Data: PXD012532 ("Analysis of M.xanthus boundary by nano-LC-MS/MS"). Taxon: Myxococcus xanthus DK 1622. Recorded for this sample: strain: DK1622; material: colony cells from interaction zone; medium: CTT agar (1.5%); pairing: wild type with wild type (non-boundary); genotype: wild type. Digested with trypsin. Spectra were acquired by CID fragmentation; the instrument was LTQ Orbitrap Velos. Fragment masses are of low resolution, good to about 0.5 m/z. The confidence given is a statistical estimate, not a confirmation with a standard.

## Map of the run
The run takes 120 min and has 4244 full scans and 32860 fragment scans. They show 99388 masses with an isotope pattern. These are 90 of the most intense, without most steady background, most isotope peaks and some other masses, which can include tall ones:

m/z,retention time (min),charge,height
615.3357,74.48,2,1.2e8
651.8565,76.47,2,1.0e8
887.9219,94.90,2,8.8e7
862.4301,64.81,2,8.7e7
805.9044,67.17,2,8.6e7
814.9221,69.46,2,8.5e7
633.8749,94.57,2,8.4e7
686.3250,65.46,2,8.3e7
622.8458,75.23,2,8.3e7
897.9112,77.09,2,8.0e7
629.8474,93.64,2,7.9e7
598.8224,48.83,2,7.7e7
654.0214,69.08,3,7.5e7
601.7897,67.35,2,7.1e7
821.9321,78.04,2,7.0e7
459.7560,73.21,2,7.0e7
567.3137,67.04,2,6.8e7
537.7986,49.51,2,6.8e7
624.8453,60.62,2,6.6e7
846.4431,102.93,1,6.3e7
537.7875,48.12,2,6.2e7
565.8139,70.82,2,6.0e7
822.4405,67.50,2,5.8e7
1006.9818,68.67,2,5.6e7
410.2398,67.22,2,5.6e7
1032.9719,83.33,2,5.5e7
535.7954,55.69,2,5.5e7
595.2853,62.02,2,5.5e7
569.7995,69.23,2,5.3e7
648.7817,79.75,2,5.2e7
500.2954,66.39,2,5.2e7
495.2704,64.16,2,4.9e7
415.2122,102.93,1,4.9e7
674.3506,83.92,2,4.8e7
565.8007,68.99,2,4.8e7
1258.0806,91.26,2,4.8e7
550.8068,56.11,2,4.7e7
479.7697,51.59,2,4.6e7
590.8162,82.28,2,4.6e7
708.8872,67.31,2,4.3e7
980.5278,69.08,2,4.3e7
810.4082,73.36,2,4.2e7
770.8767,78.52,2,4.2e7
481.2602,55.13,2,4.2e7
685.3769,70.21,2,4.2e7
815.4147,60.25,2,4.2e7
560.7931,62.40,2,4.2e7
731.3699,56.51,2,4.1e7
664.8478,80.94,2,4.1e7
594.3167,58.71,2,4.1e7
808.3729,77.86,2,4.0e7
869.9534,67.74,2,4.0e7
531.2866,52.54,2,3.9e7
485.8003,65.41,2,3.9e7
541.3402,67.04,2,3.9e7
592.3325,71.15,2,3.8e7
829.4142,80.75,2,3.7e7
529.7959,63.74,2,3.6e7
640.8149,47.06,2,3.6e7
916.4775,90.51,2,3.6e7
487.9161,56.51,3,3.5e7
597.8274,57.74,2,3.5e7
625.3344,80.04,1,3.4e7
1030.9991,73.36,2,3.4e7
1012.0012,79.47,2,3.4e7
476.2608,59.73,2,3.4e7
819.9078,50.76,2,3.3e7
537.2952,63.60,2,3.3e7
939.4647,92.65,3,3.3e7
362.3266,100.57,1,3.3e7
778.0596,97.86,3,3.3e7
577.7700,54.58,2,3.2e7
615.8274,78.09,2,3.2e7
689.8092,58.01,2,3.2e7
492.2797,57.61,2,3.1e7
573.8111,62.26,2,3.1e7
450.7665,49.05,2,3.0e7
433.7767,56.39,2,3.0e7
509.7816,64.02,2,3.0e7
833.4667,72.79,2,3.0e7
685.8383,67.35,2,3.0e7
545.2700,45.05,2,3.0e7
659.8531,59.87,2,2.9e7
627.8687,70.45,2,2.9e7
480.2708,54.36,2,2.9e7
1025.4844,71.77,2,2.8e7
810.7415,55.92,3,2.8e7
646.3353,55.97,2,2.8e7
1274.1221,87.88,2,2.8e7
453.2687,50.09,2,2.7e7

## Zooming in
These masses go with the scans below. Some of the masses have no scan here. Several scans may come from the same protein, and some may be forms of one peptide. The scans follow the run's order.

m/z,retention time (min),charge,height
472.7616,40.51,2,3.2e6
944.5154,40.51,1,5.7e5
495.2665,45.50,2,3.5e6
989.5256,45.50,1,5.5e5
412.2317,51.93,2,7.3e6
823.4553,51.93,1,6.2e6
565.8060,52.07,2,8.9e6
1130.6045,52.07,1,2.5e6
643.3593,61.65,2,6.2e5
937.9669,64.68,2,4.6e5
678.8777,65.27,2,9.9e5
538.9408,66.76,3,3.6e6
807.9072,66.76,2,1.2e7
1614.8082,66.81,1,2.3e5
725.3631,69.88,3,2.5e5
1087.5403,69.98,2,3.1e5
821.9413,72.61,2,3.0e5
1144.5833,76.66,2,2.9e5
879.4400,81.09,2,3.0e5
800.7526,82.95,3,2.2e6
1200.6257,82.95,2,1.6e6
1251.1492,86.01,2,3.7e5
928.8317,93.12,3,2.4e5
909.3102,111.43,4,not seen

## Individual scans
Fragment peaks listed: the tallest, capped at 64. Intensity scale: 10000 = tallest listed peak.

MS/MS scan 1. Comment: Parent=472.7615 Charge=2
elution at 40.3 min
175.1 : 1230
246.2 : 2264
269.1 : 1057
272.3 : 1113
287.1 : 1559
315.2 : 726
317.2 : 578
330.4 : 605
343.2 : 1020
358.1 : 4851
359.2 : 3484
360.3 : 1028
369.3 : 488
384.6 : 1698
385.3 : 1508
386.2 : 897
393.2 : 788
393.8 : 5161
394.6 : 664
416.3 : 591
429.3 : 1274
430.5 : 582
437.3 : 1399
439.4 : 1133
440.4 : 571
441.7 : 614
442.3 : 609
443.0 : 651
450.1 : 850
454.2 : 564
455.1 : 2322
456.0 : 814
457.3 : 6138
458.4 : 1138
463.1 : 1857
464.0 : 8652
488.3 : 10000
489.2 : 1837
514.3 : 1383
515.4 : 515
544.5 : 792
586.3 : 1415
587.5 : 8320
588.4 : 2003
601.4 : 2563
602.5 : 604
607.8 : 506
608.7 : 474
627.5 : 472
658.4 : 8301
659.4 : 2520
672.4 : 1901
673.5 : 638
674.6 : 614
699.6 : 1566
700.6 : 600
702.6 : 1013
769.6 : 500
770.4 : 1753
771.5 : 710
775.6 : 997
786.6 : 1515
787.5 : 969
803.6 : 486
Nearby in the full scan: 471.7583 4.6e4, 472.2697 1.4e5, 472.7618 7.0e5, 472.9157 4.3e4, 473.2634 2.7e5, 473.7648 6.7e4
Assignment: ASQAVELAR, very strong, 99%
Annotated peaks: 175.1 (y1), 246.2 (y2), 269.1 (b3-H2O), 287.1 (b3), 358.1 (b4), 393.8 (y7++), 429.3 (a5), 437.3 (y8++), 457.3 (b5), 458.4 (b5 isotope), 464.0 (prec-H2O++), 488.3 (y4), 489.2 (y4 isotope), 586.3 (b6), 587.5 (y5), 588.4 (y5 isotope), 658.4 (y6), 659.4 (y6 isotope), 770.4 (b8), 771.5 (b8 isotope)

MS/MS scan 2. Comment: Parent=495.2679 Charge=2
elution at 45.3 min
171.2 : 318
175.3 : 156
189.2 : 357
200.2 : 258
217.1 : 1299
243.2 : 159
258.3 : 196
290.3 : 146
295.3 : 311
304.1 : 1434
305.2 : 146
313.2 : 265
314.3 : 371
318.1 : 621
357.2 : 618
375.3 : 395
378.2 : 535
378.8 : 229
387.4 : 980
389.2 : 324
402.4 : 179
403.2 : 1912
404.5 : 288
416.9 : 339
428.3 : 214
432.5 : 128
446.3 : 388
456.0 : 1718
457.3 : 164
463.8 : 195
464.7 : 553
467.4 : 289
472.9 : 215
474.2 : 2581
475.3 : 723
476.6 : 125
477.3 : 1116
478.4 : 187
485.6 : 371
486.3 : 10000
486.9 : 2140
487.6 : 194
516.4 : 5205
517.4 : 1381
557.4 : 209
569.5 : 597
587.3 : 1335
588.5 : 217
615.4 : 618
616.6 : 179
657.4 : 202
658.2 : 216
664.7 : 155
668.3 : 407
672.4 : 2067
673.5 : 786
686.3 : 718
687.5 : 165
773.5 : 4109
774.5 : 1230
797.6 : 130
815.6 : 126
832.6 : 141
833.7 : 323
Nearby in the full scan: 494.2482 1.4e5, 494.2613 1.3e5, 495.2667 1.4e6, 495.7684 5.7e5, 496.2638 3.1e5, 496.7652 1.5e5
Assignment: TDTGVLVER, very strong, 99%
Annotated peaks: 189.2 (a2), 217.1 (b2), 304.1 (y2), 318.1 (b3), 357.2 (b4-H2O), 387.4 (y7++), 403.2 (y3), 474.2 (b5), 475.3 (b5 isotope), 486.3 (prec-H2O++), 516.4 (y4), 517.4 (y4 isotope), 587.3 (b6), 588.5 (b6 isotope), 615.4 (y5), 616.6 (y5 isotope), 668.3 (b7-H2O), 672.4 (y6), 673.5 (y6 isotope), 686.3 (b7), 687.5 (b7 isotope), 773.5 (y7), 774.5 (y7 isotope)

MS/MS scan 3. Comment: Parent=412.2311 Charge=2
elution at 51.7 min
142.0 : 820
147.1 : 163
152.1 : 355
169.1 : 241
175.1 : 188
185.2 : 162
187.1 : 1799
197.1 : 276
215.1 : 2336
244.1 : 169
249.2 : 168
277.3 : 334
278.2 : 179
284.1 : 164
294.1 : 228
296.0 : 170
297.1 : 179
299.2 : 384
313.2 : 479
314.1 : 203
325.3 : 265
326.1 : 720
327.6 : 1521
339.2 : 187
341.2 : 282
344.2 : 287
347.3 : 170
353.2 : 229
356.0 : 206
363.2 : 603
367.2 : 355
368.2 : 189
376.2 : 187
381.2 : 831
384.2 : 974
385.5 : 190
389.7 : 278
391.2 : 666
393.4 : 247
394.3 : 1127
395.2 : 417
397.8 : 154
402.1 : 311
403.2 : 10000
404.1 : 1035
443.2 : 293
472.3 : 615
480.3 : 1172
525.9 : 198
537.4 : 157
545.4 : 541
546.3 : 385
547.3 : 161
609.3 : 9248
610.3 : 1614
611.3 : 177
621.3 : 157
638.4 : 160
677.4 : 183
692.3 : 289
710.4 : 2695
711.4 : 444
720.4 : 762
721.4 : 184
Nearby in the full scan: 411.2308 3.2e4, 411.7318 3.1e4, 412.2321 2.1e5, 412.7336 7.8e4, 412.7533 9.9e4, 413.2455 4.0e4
Assignment: LTEVSFK, very strong, 99%
Annotated peaks: 187.1 (a2), 197.1 (b2-H2O), 215.1 (b2), 294.1 (y2), 326.1 (b3-H2O), 344.2 (b3), 363.2 (y3-H2O), 381.2 (y3), 403.2 (prec-H2O++), 443.2 (b4), 480.3 (y4), 609.3 (y5), 610.3 (y5 isotope), 692.3 (y6-H2O), 710.4 (y6), 711.4 (y6 isotope)

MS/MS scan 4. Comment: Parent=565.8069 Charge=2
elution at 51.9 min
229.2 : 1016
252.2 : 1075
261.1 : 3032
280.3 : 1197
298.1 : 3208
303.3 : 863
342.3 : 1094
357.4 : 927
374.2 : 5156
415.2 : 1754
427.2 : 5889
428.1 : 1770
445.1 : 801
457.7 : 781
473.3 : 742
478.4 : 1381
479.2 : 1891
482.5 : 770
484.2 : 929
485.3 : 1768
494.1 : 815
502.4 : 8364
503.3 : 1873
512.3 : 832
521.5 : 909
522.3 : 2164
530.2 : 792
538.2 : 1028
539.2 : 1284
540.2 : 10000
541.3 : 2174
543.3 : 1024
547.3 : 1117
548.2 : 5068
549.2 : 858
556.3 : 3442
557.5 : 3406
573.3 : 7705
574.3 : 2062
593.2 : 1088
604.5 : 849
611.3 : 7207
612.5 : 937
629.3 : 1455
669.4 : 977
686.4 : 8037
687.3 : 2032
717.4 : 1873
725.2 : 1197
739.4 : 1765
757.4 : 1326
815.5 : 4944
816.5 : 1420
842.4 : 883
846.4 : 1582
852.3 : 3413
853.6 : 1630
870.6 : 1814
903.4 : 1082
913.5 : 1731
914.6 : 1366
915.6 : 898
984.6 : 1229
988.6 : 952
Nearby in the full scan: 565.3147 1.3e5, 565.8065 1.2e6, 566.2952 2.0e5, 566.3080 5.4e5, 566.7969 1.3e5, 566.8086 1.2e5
Assignment: ESVELAQINK, very strong, 99%
Annotated peaks: 261.1 (y2), 298.1 (b3-H2O), 374.2 (y3), 427.2 (b4-H2O), 428.1 (b4-H2O isotope), 445.1 (b4), 457.7 (y8++), 485.3 (y4-NH3), 502.4 (y4), 503.3 (y4 isotope), 530.2 (a5), 573.3 (y5), 574.3 (y5 isotope), 611.3 (b6-H2O), 612.5 (b6-H2O isotope), 629.3 (b6), 669.4 (y6-NH3), 686.4 (y6), 687.3 (y6 isotope), 739.4 (b7-H2O), 757.4 (b7), 815.5 (y7), 816.5 (y7 isotope), 870.6 (b8), 984.6 (b9)

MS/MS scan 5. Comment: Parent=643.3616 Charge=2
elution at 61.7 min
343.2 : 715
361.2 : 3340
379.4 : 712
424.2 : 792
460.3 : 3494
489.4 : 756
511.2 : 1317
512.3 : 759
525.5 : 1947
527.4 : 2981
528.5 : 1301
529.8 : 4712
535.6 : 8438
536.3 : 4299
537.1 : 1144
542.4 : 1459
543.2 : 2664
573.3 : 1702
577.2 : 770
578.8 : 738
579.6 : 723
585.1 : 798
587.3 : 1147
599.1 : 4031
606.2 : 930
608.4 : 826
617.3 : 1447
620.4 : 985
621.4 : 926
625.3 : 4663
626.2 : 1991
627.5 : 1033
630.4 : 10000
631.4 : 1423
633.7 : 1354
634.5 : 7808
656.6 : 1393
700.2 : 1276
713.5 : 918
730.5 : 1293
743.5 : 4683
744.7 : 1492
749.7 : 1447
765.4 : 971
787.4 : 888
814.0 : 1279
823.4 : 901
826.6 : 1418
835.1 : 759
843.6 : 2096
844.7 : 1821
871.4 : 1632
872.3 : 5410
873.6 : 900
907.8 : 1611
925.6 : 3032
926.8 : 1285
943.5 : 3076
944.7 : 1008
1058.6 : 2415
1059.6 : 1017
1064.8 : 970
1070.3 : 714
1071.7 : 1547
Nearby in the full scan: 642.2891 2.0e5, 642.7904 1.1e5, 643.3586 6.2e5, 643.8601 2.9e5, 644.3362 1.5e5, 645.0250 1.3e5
Assignment: LTQAEIGLVGER, very strong, 99%
Annotated peaks: 361.2 (y3), 460.3 (y4), 536.3 (y10++), 543.2 (b5), 573.3 (y5), 630.4 (y6), 631.4 (y6 isotope), 634.5 (prec-H2O++), 713.5 (b7), 743.5 (y7), 826.6 (b8), 872.3 (y8), 925.6 (b9), 926.8 (b9 isotope), 943.5 (y9), 944.7 (y9 isotope), 1071.7 (y10)

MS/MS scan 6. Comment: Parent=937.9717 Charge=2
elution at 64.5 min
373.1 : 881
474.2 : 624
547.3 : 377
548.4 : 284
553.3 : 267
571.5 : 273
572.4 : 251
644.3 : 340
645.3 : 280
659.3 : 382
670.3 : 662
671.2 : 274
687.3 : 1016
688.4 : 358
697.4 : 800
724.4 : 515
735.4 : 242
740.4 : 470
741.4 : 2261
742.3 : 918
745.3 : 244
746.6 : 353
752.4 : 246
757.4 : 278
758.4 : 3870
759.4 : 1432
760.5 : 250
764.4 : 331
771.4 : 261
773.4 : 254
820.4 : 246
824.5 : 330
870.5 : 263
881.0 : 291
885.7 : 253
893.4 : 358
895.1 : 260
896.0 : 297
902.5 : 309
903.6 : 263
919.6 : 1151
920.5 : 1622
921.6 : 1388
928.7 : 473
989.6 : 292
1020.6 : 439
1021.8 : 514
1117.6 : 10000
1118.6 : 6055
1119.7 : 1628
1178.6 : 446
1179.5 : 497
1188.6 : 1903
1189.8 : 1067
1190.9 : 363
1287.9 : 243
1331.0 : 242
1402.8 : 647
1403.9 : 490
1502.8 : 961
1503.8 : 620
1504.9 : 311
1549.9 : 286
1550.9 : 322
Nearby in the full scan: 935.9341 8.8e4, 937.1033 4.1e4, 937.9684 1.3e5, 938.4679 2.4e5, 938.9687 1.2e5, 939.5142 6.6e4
Assignment: NPNFDVAPPPEPQVPEK, very strong, 99%
Annotated peaks: 373.1 (y3), 659.3 (a6), 670.3 (b6-NH3), 671.2 (b6-NH3 isotope), 687.3 (b6), 688.4 (b6 isotope), 697.4 (y6), 740.4 (b7-H2O), 741.4 (b7-NH3), 742.3 (b7-NH3 isotope), 758.4 (b7), 759.4 (b7 isotope), 881.0 (y16++), 1020.6 (y9), 1117.6 (y10), 1118.6 (y10 isotope), 1178.6 (b11), 1188.6 (y11), 1189.8 (y11 isotope), 1402.8 (y13), 1403.9 (y13 isotope), 1502.8 (b14), 1503.8 (b14 isotope), 1549.9 (y14), 1550.9 (y14 isotope)

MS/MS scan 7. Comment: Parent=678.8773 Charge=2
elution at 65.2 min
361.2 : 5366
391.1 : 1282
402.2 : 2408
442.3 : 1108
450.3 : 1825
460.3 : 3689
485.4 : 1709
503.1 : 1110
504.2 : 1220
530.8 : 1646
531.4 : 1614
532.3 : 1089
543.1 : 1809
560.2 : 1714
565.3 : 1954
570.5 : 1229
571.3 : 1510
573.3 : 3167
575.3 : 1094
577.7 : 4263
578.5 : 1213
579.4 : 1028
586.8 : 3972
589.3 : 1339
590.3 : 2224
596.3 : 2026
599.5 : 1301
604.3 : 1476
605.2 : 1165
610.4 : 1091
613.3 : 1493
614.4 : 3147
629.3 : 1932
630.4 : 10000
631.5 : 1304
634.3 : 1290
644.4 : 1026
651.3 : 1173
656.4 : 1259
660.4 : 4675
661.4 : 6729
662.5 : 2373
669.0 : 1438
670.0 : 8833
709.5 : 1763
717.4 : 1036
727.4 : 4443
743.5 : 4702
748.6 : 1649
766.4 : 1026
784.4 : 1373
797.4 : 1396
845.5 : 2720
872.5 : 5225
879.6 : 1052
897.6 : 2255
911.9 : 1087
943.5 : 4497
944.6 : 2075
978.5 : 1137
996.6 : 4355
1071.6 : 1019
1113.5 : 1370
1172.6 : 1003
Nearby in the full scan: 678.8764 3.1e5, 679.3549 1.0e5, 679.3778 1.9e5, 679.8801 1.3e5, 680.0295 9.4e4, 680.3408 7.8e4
Compared with scan 5, this peptide measures about 71.03 Da heavier. Recurring here: scan 5's y3, y4, y5, y6, y7, y8, y9 and y10. Shifted by that mass: scan 5's b5 to 614.4 (b6 here), b7 to 784.4 (b8 here), b8 to 897.6 (b9 here), b9 to 996.6 (b10 here).
Assignment: ALTQAEIGLVGER, very strong, 99%
Annotated peaks: 361.2 (y3), 442.3 (y4-H2O), 460.3 (y4), 485.4 (b5), 573.3 (y5), 586.8 (y11++), 596.3 (b6-H2O), 614.4 (b6), 630.4 (y6), 631.5 (y6 isotope), 670.0 (prec-H2O++), 709.5 (b7-H2O), 727.4 (b7), 743.5 (y7), 766.4 (b8-H2O), 784.4 (b8), 872.5 (y8), 879.6 (b9-H2O), 897.6 (b9), 943.5 (y9), 944.6 (y9 isotope), 978.5 (b10-H2O), 996.6 (b10), 1071.6 (y10), 1172.6 (y11)

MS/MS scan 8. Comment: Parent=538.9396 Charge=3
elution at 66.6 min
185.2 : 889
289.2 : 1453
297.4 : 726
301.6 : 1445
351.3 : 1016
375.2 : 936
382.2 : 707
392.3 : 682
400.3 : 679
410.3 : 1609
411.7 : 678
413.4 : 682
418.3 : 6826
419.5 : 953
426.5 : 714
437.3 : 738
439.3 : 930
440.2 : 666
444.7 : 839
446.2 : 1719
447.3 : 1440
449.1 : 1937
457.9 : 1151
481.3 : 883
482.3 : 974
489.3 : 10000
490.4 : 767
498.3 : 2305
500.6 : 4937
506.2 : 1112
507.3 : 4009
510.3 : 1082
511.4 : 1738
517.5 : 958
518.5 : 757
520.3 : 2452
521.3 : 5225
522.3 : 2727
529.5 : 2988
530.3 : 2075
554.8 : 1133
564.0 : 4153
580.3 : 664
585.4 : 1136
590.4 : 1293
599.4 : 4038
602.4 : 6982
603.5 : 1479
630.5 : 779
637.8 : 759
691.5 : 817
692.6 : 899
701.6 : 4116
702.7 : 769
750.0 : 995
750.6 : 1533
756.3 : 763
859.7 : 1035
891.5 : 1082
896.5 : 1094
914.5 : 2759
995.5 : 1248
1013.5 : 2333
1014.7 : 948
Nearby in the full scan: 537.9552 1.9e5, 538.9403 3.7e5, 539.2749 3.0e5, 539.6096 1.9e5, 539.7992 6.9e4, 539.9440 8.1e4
Assignment: EANLQEASAVIAENR, very strong, 99%
Annotated peaks: 289.2 (y2), 351.3 (y6++), 410.3 (b4-H2O), 413.4 (b8-H2O++), 418.3 (y3), 457.9 (b9++), 489.3 (y4), 490.4 (y4 isotope), 498.3 (b10-H2O++), 507.3 (b10++), 521.3 (y10-H2O++), 554.8 (b11-H2O++), 564.0 (b11++), 585.4 (y5-NH3 or y11-H2O++), 590.4 (b12-H2O++), 599.4 (b12++), 602.4 (y5), 603.5 (y5 isotope), 701.6 (y6), 702.7 (y6 isotope), 756.3 (b7), 859.7 (y8), 914.5 (b9), 1013.5 (b10), 1014.7 (b10 isotope)

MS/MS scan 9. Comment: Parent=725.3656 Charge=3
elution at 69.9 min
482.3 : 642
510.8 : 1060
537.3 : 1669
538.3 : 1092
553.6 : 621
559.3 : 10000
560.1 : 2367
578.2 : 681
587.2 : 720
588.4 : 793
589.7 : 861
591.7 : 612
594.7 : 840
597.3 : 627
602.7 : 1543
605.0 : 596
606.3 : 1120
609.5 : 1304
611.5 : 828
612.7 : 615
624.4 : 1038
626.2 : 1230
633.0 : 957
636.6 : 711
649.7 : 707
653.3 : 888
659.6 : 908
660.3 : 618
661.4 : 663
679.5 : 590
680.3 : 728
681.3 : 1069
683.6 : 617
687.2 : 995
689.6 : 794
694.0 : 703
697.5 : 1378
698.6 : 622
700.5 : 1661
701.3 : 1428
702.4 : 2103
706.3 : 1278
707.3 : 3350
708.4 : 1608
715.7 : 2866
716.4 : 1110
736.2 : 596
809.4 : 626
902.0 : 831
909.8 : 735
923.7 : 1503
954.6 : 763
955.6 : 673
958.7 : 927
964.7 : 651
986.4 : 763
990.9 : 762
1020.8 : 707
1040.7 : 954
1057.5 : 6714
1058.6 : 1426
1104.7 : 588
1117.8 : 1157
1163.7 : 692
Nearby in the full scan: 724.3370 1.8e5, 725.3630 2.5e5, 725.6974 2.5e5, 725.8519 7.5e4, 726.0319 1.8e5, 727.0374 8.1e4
Compared with scan 6, this peptide measures about 299.15 Da heavier. Recurring here: scan 6's y6 and y10. Moved by the same mass: that scan's b7 to 1057.5 (b10 here).
Assignment: ALDNPNFDVAPPPEPQVPEK, strong, 90%
Annotated peaks: 559.3 (y10++), 679.5 (y6-H2O), 697.5 (y6), 698.6 (y6 isotope), 809.4 (y7-NH3), 923.7 (y8), 1057.5 (b10), 1058.6 (b10 isotope), 1117.8 (y10)

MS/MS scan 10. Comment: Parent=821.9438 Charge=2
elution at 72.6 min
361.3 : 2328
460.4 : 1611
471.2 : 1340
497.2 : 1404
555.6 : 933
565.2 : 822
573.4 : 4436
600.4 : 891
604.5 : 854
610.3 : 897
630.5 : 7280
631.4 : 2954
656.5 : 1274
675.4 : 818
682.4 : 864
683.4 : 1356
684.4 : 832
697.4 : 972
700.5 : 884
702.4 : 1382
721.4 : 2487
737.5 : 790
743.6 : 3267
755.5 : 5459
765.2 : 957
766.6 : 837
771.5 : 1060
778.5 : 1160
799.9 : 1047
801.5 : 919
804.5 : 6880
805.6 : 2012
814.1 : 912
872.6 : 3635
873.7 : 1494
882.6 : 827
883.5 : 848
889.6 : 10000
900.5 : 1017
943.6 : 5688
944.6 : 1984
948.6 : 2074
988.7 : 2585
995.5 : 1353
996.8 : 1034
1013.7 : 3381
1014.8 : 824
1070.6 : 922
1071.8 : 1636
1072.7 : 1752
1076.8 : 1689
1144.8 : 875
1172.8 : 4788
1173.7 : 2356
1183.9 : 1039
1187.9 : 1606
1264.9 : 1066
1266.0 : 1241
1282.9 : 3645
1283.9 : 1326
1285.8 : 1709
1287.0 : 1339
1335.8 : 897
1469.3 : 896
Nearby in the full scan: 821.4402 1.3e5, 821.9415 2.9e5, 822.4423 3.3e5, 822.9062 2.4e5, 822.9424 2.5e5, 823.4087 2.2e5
Compared with scan 7, this peptide measures about 286.13 Da heavier. The peaks in common include that scan's y4, y5, y6, y7, y8, y9, y10 and y11. Shifted by that mass: scan 7's b5 to 771.5 (b8 here), b6 to 900.5 (b9 here), b7 to 1013.7 (b10 here), b8 to 1070.6 (b11 here), b10 to 1282.9 (b13 here).
Assignment: ANTALTQAEIGLVGER, very strong, 99%
Annotated peaks: 361.3 (y3), 460.4 (y4), 573.4 (y5), 630.5 (y6), 631.4 (y6 isotope), 682.4 (b7-H2O), 683.4 (b7-NH3), 700.5 (b7), 743.6 (y7), 771.5 (b8), 872.6 (y8), 873.7 (y8 isotope), 882.6 (b9-H2O), 883.5 (b9-NH3), 900.5 (b9), 943.6 (y9), 944.6 (y9 isotope), 1013.7 (b10), 1014.8 (b10 isotope), 1070.6 (b11), 1071.8 (y10), 1172.8 (y11), 1173.7 (y11 isotope), 1264.9 (b13-H2O), 1282.9 (b13), 1283.9 (b13 isotope), 1285.8 (y12)

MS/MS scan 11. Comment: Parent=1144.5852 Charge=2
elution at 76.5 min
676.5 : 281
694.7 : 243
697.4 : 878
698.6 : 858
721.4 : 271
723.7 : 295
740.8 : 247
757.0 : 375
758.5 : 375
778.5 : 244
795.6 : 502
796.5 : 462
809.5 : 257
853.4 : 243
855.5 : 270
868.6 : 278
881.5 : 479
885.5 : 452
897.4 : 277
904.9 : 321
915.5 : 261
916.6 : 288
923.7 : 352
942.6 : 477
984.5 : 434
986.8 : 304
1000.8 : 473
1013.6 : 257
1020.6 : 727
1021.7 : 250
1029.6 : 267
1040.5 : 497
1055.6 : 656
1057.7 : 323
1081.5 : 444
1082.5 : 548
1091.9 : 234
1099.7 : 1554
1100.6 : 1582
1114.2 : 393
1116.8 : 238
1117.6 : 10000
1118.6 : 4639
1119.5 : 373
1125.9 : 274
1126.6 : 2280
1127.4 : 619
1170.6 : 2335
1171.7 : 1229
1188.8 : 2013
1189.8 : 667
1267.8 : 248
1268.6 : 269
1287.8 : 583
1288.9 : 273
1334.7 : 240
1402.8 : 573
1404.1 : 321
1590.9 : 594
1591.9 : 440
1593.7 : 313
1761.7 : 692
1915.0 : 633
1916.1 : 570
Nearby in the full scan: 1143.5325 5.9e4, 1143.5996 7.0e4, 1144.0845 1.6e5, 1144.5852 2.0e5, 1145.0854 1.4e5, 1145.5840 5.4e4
Assignment: LALDDPNFDVAPPPEPQVPEK, strong, 90%
Annotated peaks: 697.4 (y6), 721.4 (b7-H2O), 809.5 (y7-NH3), 868.6 (b8-H2O), 923.7 (y8), 984.5 (b9-NH3), 1020.6 (y9), 1021.7 (y9 isotope), 1082.5 (b10-H2O), 1099.7 (y10-H2O), 1100.6 (b10), 1117.6 (y10), 1118.6 (y10 isotope), 1170.6 (y11-H2O), 1171.7 (y11-H2O isotope), 1188.8 (y11), 1189.8 (y11 isotope), 1268.6 (b12), 1287.8 (y12), 1288.9 (y12 isotope), 1402.8 (y13)

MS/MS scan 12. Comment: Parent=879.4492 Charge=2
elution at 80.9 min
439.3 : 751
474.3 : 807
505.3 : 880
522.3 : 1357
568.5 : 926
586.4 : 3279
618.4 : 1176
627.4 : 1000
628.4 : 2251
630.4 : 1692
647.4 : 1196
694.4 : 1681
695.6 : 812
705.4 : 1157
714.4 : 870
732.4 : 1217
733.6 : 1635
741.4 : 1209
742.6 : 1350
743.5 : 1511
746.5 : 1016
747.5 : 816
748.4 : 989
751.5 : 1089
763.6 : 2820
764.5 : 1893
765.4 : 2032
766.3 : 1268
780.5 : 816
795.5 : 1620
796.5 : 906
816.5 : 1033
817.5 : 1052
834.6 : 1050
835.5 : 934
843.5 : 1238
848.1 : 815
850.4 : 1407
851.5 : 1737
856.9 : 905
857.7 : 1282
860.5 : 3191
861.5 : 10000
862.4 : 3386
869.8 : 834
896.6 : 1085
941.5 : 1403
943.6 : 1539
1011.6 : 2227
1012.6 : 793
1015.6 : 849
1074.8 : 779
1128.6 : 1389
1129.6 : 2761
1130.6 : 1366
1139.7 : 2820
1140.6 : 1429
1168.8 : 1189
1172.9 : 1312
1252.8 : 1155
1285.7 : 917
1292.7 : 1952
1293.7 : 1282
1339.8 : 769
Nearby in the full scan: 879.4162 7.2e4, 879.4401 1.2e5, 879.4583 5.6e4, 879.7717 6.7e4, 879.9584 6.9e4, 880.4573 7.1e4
Relative to scan 10, this peptide measures about 115.01 Da heavier. Shared peaks include scan 10's y6, y7, y9 and y12. Moved by the same mass: scan 10's b9 to 1015.6 (b10 here), b10 to 1128.6 (b11 here).
Assignment: DANTALTQAEIGLVGER, weak, 60%; else none of these, weak, 40%
Annotated peaks: 586.4 (b6), 630.4 (y6), 743.5 (y7), 943.6 (y9), 1015.6 (b10), 1128.6 (b11), 1285.7 (y12), 1339.8 (y13-NH3)

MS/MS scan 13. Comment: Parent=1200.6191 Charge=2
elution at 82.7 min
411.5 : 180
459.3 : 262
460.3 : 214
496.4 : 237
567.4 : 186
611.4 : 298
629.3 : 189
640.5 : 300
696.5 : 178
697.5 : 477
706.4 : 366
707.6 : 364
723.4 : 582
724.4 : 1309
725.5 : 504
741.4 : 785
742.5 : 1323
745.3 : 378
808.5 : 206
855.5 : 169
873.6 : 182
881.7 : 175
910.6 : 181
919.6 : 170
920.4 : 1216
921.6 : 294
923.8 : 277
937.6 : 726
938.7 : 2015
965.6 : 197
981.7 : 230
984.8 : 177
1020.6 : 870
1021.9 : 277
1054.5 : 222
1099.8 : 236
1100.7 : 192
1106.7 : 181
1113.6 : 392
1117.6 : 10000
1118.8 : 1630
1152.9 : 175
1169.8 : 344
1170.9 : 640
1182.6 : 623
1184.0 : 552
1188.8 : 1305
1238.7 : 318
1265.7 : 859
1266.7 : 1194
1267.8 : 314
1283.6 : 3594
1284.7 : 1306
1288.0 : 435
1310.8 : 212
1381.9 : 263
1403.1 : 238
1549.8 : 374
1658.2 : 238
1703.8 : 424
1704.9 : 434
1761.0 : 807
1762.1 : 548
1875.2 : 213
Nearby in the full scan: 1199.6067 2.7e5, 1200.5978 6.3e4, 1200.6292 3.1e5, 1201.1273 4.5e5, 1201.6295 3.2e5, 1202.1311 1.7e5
Compared with scan 9, this peptide measures about 226.15 Da heavier. Recurring here: that scan's y6, y8 and y10. Moved by the same mass: that scan's b10 to 1283.6 (b12 here).
Assignment: LLALDNPNFDVAPPPEPQVPEK, very strong, 99%
Annotated peaks: 640.5 (b6), 697.5 (y6), 808.5 (y7-H2O), 923.8 (y8), 981.7 (b9-NH3), 1020.6 (y9), 1099.8 (y10-H2O), 1113.6 (b10), 1117.6 (y10), 1118.8 (y10 isotope), 1170.9 (y11-H2O), 1188.8 (y11), 1265.7 (b12-H2O), 1266.7 (b12-NH3), 1267.8 (b12-NH3 isotope), 1283.6 (b12), 1284.7 (b12 isotope), 1549.8 (y14), 1703.8 (b16), 1704.9 (b16 isotope), 1761.0 (y16), 1762.1 (y16 isotope), 1875.2 (y17)

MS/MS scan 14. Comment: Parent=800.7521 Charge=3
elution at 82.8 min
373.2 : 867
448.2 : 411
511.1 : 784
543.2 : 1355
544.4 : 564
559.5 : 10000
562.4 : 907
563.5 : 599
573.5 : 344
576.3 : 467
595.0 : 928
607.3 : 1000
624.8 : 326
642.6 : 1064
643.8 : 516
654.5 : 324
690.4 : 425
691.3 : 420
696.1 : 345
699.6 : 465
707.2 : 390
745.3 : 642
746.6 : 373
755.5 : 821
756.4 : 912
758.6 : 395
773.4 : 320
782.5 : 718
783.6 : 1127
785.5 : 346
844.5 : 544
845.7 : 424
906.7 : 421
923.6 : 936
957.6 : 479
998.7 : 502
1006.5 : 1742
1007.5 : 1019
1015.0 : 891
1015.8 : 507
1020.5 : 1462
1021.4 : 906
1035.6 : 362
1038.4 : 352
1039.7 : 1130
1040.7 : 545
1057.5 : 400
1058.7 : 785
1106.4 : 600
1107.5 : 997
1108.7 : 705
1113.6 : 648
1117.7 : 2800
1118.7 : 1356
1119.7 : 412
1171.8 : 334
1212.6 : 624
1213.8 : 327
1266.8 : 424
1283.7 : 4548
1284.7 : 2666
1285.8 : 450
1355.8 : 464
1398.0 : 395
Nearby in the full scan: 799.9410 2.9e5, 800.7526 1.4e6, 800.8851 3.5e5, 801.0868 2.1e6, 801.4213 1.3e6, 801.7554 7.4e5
The same neutral mass as scan 13, at another charge and at about the same time. The peaks in common include scan 13's b10, b12, y8, y9 and y10.
Assignment: LLALDNPNFDVAPPPEPQVPEK, strong, 90%
Annotated peaks: 373.2 (y3), 559.5 (y10++), 595.0 (y11++), 607.3 (b11++), 642.6 (b12++), 923.6 (y8), 1015.0 (b19++), 1020.5 (y9), 1021.4 (y9 isotope), 1113.6 (b10), 1117.7 (y10), 1118.7 (y10 isotope), 1212.6 (b11), 1283.7 (b12), 1284.7 (b12 isotope)

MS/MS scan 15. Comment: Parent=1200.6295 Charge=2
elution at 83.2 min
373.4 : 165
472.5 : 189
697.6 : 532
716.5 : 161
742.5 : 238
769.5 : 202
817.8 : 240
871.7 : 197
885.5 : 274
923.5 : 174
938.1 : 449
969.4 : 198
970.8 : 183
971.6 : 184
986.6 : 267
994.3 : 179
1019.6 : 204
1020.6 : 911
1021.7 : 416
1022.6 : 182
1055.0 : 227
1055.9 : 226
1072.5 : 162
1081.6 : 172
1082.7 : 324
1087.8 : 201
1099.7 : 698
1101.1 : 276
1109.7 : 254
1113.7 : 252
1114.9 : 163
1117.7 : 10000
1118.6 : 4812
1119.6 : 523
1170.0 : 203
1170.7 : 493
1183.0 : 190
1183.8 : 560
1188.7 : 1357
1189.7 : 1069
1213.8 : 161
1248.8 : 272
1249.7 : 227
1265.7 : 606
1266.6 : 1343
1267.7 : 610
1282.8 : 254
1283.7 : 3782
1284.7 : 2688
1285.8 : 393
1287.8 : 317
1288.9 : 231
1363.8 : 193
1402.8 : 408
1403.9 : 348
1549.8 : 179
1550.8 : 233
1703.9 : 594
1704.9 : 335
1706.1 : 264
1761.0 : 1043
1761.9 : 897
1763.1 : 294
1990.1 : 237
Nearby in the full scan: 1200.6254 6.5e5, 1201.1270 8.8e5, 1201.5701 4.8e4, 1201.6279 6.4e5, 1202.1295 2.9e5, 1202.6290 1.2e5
Same neutral mass as scan 14, at another charge and at about the same time. The peaks in common include that scan's b10, b12, y3, y8, y9 and y10.
Assignment: LLALDNPNFDVAPPPEPQVPEK, very strong, 99%
Annotated peaks: 373.4 (y3), 697.6 (y6), 923.5 (y8), 938.1 (y17++), 986.6 (y18-H2O++), 1020.6 (y9), 1021.7 (y9 isotope), 1087.8 (y20++), 1099.7 (y10-H2O), 1113.7 (b10), 1114.9 (b10 isotope), 1117.7 (y10), 1118.6 (y10 isotope), 1170.7 (y11-H2O), 1188.7 (y11), 1189.7 (y11 isotope), 1265.7 (b12-H2O), 1266.6 (b12-NH3), 1267.7 (b12-NH3 isotope), 1283.7 (b12), 1284.7 (b12 isotope), 1287.8 (y12), 1288.9 (y12 isotope), 1402.8 (y13), 1403.9 (y13 isotope), 1703.9 (b16), 1704.9 (b16 isotope), 1761.0 (y16), 1761.9 (y16 isotope), 1990.1 (y18)

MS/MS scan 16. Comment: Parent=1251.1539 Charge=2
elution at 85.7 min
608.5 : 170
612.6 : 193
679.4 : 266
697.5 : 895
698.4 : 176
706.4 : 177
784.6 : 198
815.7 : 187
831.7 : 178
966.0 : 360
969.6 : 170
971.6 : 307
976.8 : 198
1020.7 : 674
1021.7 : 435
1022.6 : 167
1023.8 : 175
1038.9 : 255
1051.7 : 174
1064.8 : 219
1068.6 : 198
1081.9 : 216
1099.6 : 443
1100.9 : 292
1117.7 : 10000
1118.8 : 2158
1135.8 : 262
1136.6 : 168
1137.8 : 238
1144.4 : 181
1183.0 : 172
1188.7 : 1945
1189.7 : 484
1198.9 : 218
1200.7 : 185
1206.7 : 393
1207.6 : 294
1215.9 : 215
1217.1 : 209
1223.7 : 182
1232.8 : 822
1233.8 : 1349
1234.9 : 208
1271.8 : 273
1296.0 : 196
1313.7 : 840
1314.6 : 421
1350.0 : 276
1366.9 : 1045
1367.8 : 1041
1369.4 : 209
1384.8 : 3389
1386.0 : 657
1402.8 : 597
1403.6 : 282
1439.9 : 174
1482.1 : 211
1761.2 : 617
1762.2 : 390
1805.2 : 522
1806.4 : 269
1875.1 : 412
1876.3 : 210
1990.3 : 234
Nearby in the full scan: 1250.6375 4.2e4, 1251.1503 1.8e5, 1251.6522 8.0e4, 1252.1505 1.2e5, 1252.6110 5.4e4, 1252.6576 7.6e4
Relative to scan 15, the neutral mass is about 101.05 Da heavier. Recurring here: that scan's y6, y9, y10, y11 and y13. Moved by the same mass: scan 15's b12 to 1384.8 (b13 here), b16 to 1805.2 (b17 here).
Assignment: TLLALDNPNFDVAPPPEPQVPEK, very strong, 99%
Annotated peaks: 679.4 (y6-H2O), 697.5 (y6), 698.4 (y6 isotope), 1020.7 (y9), 1021.7 (y9 isotope), 1117.7 (y10), 1118.8 (y10 isotope), 1188.7 (y11), 1189.7 (y11 isotope), 1313.7 (b12), 1314.6 (b12 isotope), 1366.9 (b13-H2O), 1384.8 (b13), 1386.0 (b13 isotope), 1402.8 (y13), 1805.2 (b17), 1806.4 (b17 isotope), 1875.1 (y17), 1876.3 (y17 isotope)

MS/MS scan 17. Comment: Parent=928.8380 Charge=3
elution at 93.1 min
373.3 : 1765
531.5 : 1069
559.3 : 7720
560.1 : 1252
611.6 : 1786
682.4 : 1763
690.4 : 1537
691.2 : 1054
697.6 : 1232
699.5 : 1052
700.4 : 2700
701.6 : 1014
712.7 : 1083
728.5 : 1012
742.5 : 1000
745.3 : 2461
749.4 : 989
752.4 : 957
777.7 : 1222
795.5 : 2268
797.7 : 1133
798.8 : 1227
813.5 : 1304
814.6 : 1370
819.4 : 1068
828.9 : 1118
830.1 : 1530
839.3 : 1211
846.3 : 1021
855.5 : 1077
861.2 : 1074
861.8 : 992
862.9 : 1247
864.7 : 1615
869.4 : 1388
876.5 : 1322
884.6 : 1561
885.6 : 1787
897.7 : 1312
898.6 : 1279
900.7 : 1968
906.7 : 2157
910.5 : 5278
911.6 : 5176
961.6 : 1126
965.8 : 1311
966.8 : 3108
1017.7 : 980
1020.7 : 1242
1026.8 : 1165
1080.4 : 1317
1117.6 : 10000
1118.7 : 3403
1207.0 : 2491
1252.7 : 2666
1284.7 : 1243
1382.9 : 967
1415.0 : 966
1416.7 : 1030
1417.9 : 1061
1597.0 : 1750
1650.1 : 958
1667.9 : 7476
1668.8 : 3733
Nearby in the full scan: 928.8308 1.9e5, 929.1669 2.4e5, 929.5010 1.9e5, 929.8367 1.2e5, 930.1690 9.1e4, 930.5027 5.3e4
Relative to scan 15, the neutral mass is about 384.25 Da heavier. The peaks in common include that scan's y3 and y10. Shifted by that mass: scan 15's b12 to 1667.9 (b16 here).
Assignment: VLATLLALDNPNFDVAPPPEPQVPEK, strong, 90%
Annotated peaks: 373.3 (y3), 559.3 (y10++), 682.4 (b7), 749.4 (b14++), 795.5 (b8), 910.5 (b9), 1117.6 (y10), 1118.7 (y10 isotope), 1382.9 (b13), 1667.9 (b16), 1668.8 (b16 isotope)

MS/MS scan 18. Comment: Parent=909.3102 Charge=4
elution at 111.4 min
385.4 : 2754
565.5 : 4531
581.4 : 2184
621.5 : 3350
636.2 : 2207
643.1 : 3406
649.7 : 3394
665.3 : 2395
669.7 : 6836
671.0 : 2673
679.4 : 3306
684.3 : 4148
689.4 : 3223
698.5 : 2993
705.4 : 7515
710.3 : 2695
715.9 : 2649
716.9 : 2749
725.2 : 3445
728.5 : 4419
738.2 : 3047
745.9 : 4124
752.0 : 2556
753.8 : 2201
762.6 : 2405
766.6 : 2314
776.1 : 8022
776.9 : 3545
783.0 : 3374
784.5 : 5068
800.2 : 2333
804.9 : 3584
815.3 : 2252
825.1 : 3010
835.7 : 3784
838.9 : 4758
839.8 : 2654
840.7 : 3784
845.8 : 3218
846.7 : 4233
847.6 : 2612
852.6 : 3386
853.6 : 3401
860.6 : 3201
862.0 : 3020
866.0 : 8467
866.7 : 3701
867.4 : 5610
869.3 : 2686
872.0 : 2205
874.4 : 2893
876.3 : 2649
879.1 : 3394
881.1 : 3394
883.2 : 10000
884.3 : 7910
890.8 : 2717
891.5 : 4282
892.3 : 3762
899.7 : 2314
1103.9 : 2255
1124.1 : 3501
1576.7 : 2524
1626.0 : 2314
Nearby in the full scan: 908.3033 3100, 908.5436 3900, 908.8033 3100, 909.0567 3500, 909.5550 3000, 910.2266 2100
Assignment: no peptide assigned

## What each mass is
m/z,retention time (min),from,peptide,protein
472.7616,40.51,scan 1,ASQAVELAR,Outer membrane efflux protein domain protein (Q1CYB4)
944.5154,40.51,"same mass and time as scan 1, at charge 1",ASQAVELAR,Outer membrane efflux protein domain protein (Q1CYB4)
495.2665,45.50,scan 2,TDTGVLVER,Outer membrane efflux protein domain protein (Q1CYB4)
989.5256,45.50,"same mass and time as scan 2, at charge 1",TDTGVLVER,Outer membrane efflux protein domain protein (Q1CYB4)
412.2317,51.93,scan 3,LTEVSFK,Outer membrane efflux protein domain protein (Q1CYB4)
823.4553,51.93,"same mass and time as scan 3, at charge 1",LTEVSFK,Outer membrane efflux protein domain protein (Q1CYB4)
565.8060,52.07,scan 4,ESVELAQINK,Outer membrane efflux protein domain protein (Q1CYB4)
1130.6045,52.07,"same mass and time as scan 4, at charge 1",ESVELAQINK,Outer membrane efflux protein domain protein (Q1CYB4)
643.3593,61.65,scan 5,LTQAEIGLVGER,Outer membrane efflux protein domain protein (Q1CYB4)
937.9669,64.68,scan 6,NPNFDVAPPPEPQVPEK,Outer membrane efflux protein domain protein (Q1CYB4)
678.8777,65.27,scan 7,ALTQAEIGLVGER,Outer membrane efflux protein domain protein (Q1CYB4)
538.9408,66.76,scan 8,EANLQEASAVIAENR,Outer membrane efflux protein domain protein (Q1CYB4)
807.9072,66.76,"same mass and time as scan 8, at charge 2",EANLQEASAVIAENR,Outer membrane efflux protein domain protein (Q1CYB4)
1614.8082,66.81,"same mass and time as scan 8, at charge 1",EANLQEASAVIAENR,Outer membrane efflux protein domain protein (Q1CYB4)
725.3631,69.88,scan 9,ALDNPNFDVAPPPEPQVPEK,Outer membrane efflux protein domain protein (Q1CYB4)
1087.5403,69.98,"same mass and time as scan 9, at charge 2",ALDNPNFDVAPPPEPQVPEK,Outer membrane efflux protein domain protein (Q1CYB4)
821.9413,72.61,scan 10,ANTALTQAEIGLVGER,Outer membrane efflux protein domain protein (Q1CYB4)
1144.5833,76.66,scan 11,LALDDPNFDVAPPPEPQVPEK,Outer membrane efflux protein domain protein (Q1CYB4) (or a close relative)
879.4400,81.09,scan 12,DANTALTQAEIGLVGER (uncertain),"Outer membrane efflux protein domain protein (Q1CYB4), if the peptide is right"
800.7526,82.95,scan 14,LLALDNPNFDVAPPPEPQVPEK,Outer membrane efflux protein domain protein (Q1CYB4)
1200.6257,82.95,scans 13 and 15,LLALDNPNFDVAPPPEPQVPEK,Outer membrane efflux protein domain protein (Q1CYB4)
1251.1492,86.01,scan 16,TLLALDNPNFDVAPPPEPQVPEK,Outer membrane efflux protein domain protein (Q1CYB4)
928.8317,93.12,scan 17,VLATLLALDNPNFDVAPPPEPQVPEK,Outer membrane efflux protein domain protein (Q1CYB4)
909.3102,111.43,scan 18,no label,-

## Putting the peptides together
- Scans 1, 2, 3, 4, 5, 6, 7, 8, 9, 10, 11, 13, 14, 15, 16 and 17: 14 peptides of Outer membrane efflux protein domain protein (MXAN_6487, Q1CYB4). These scans cover residues 211-245, 258-267, 316-330, 361-369, 374-380 and 392-407 of its 467 residues. 1 of the peptides could also come from a close relative. Scan 12 may belong here too.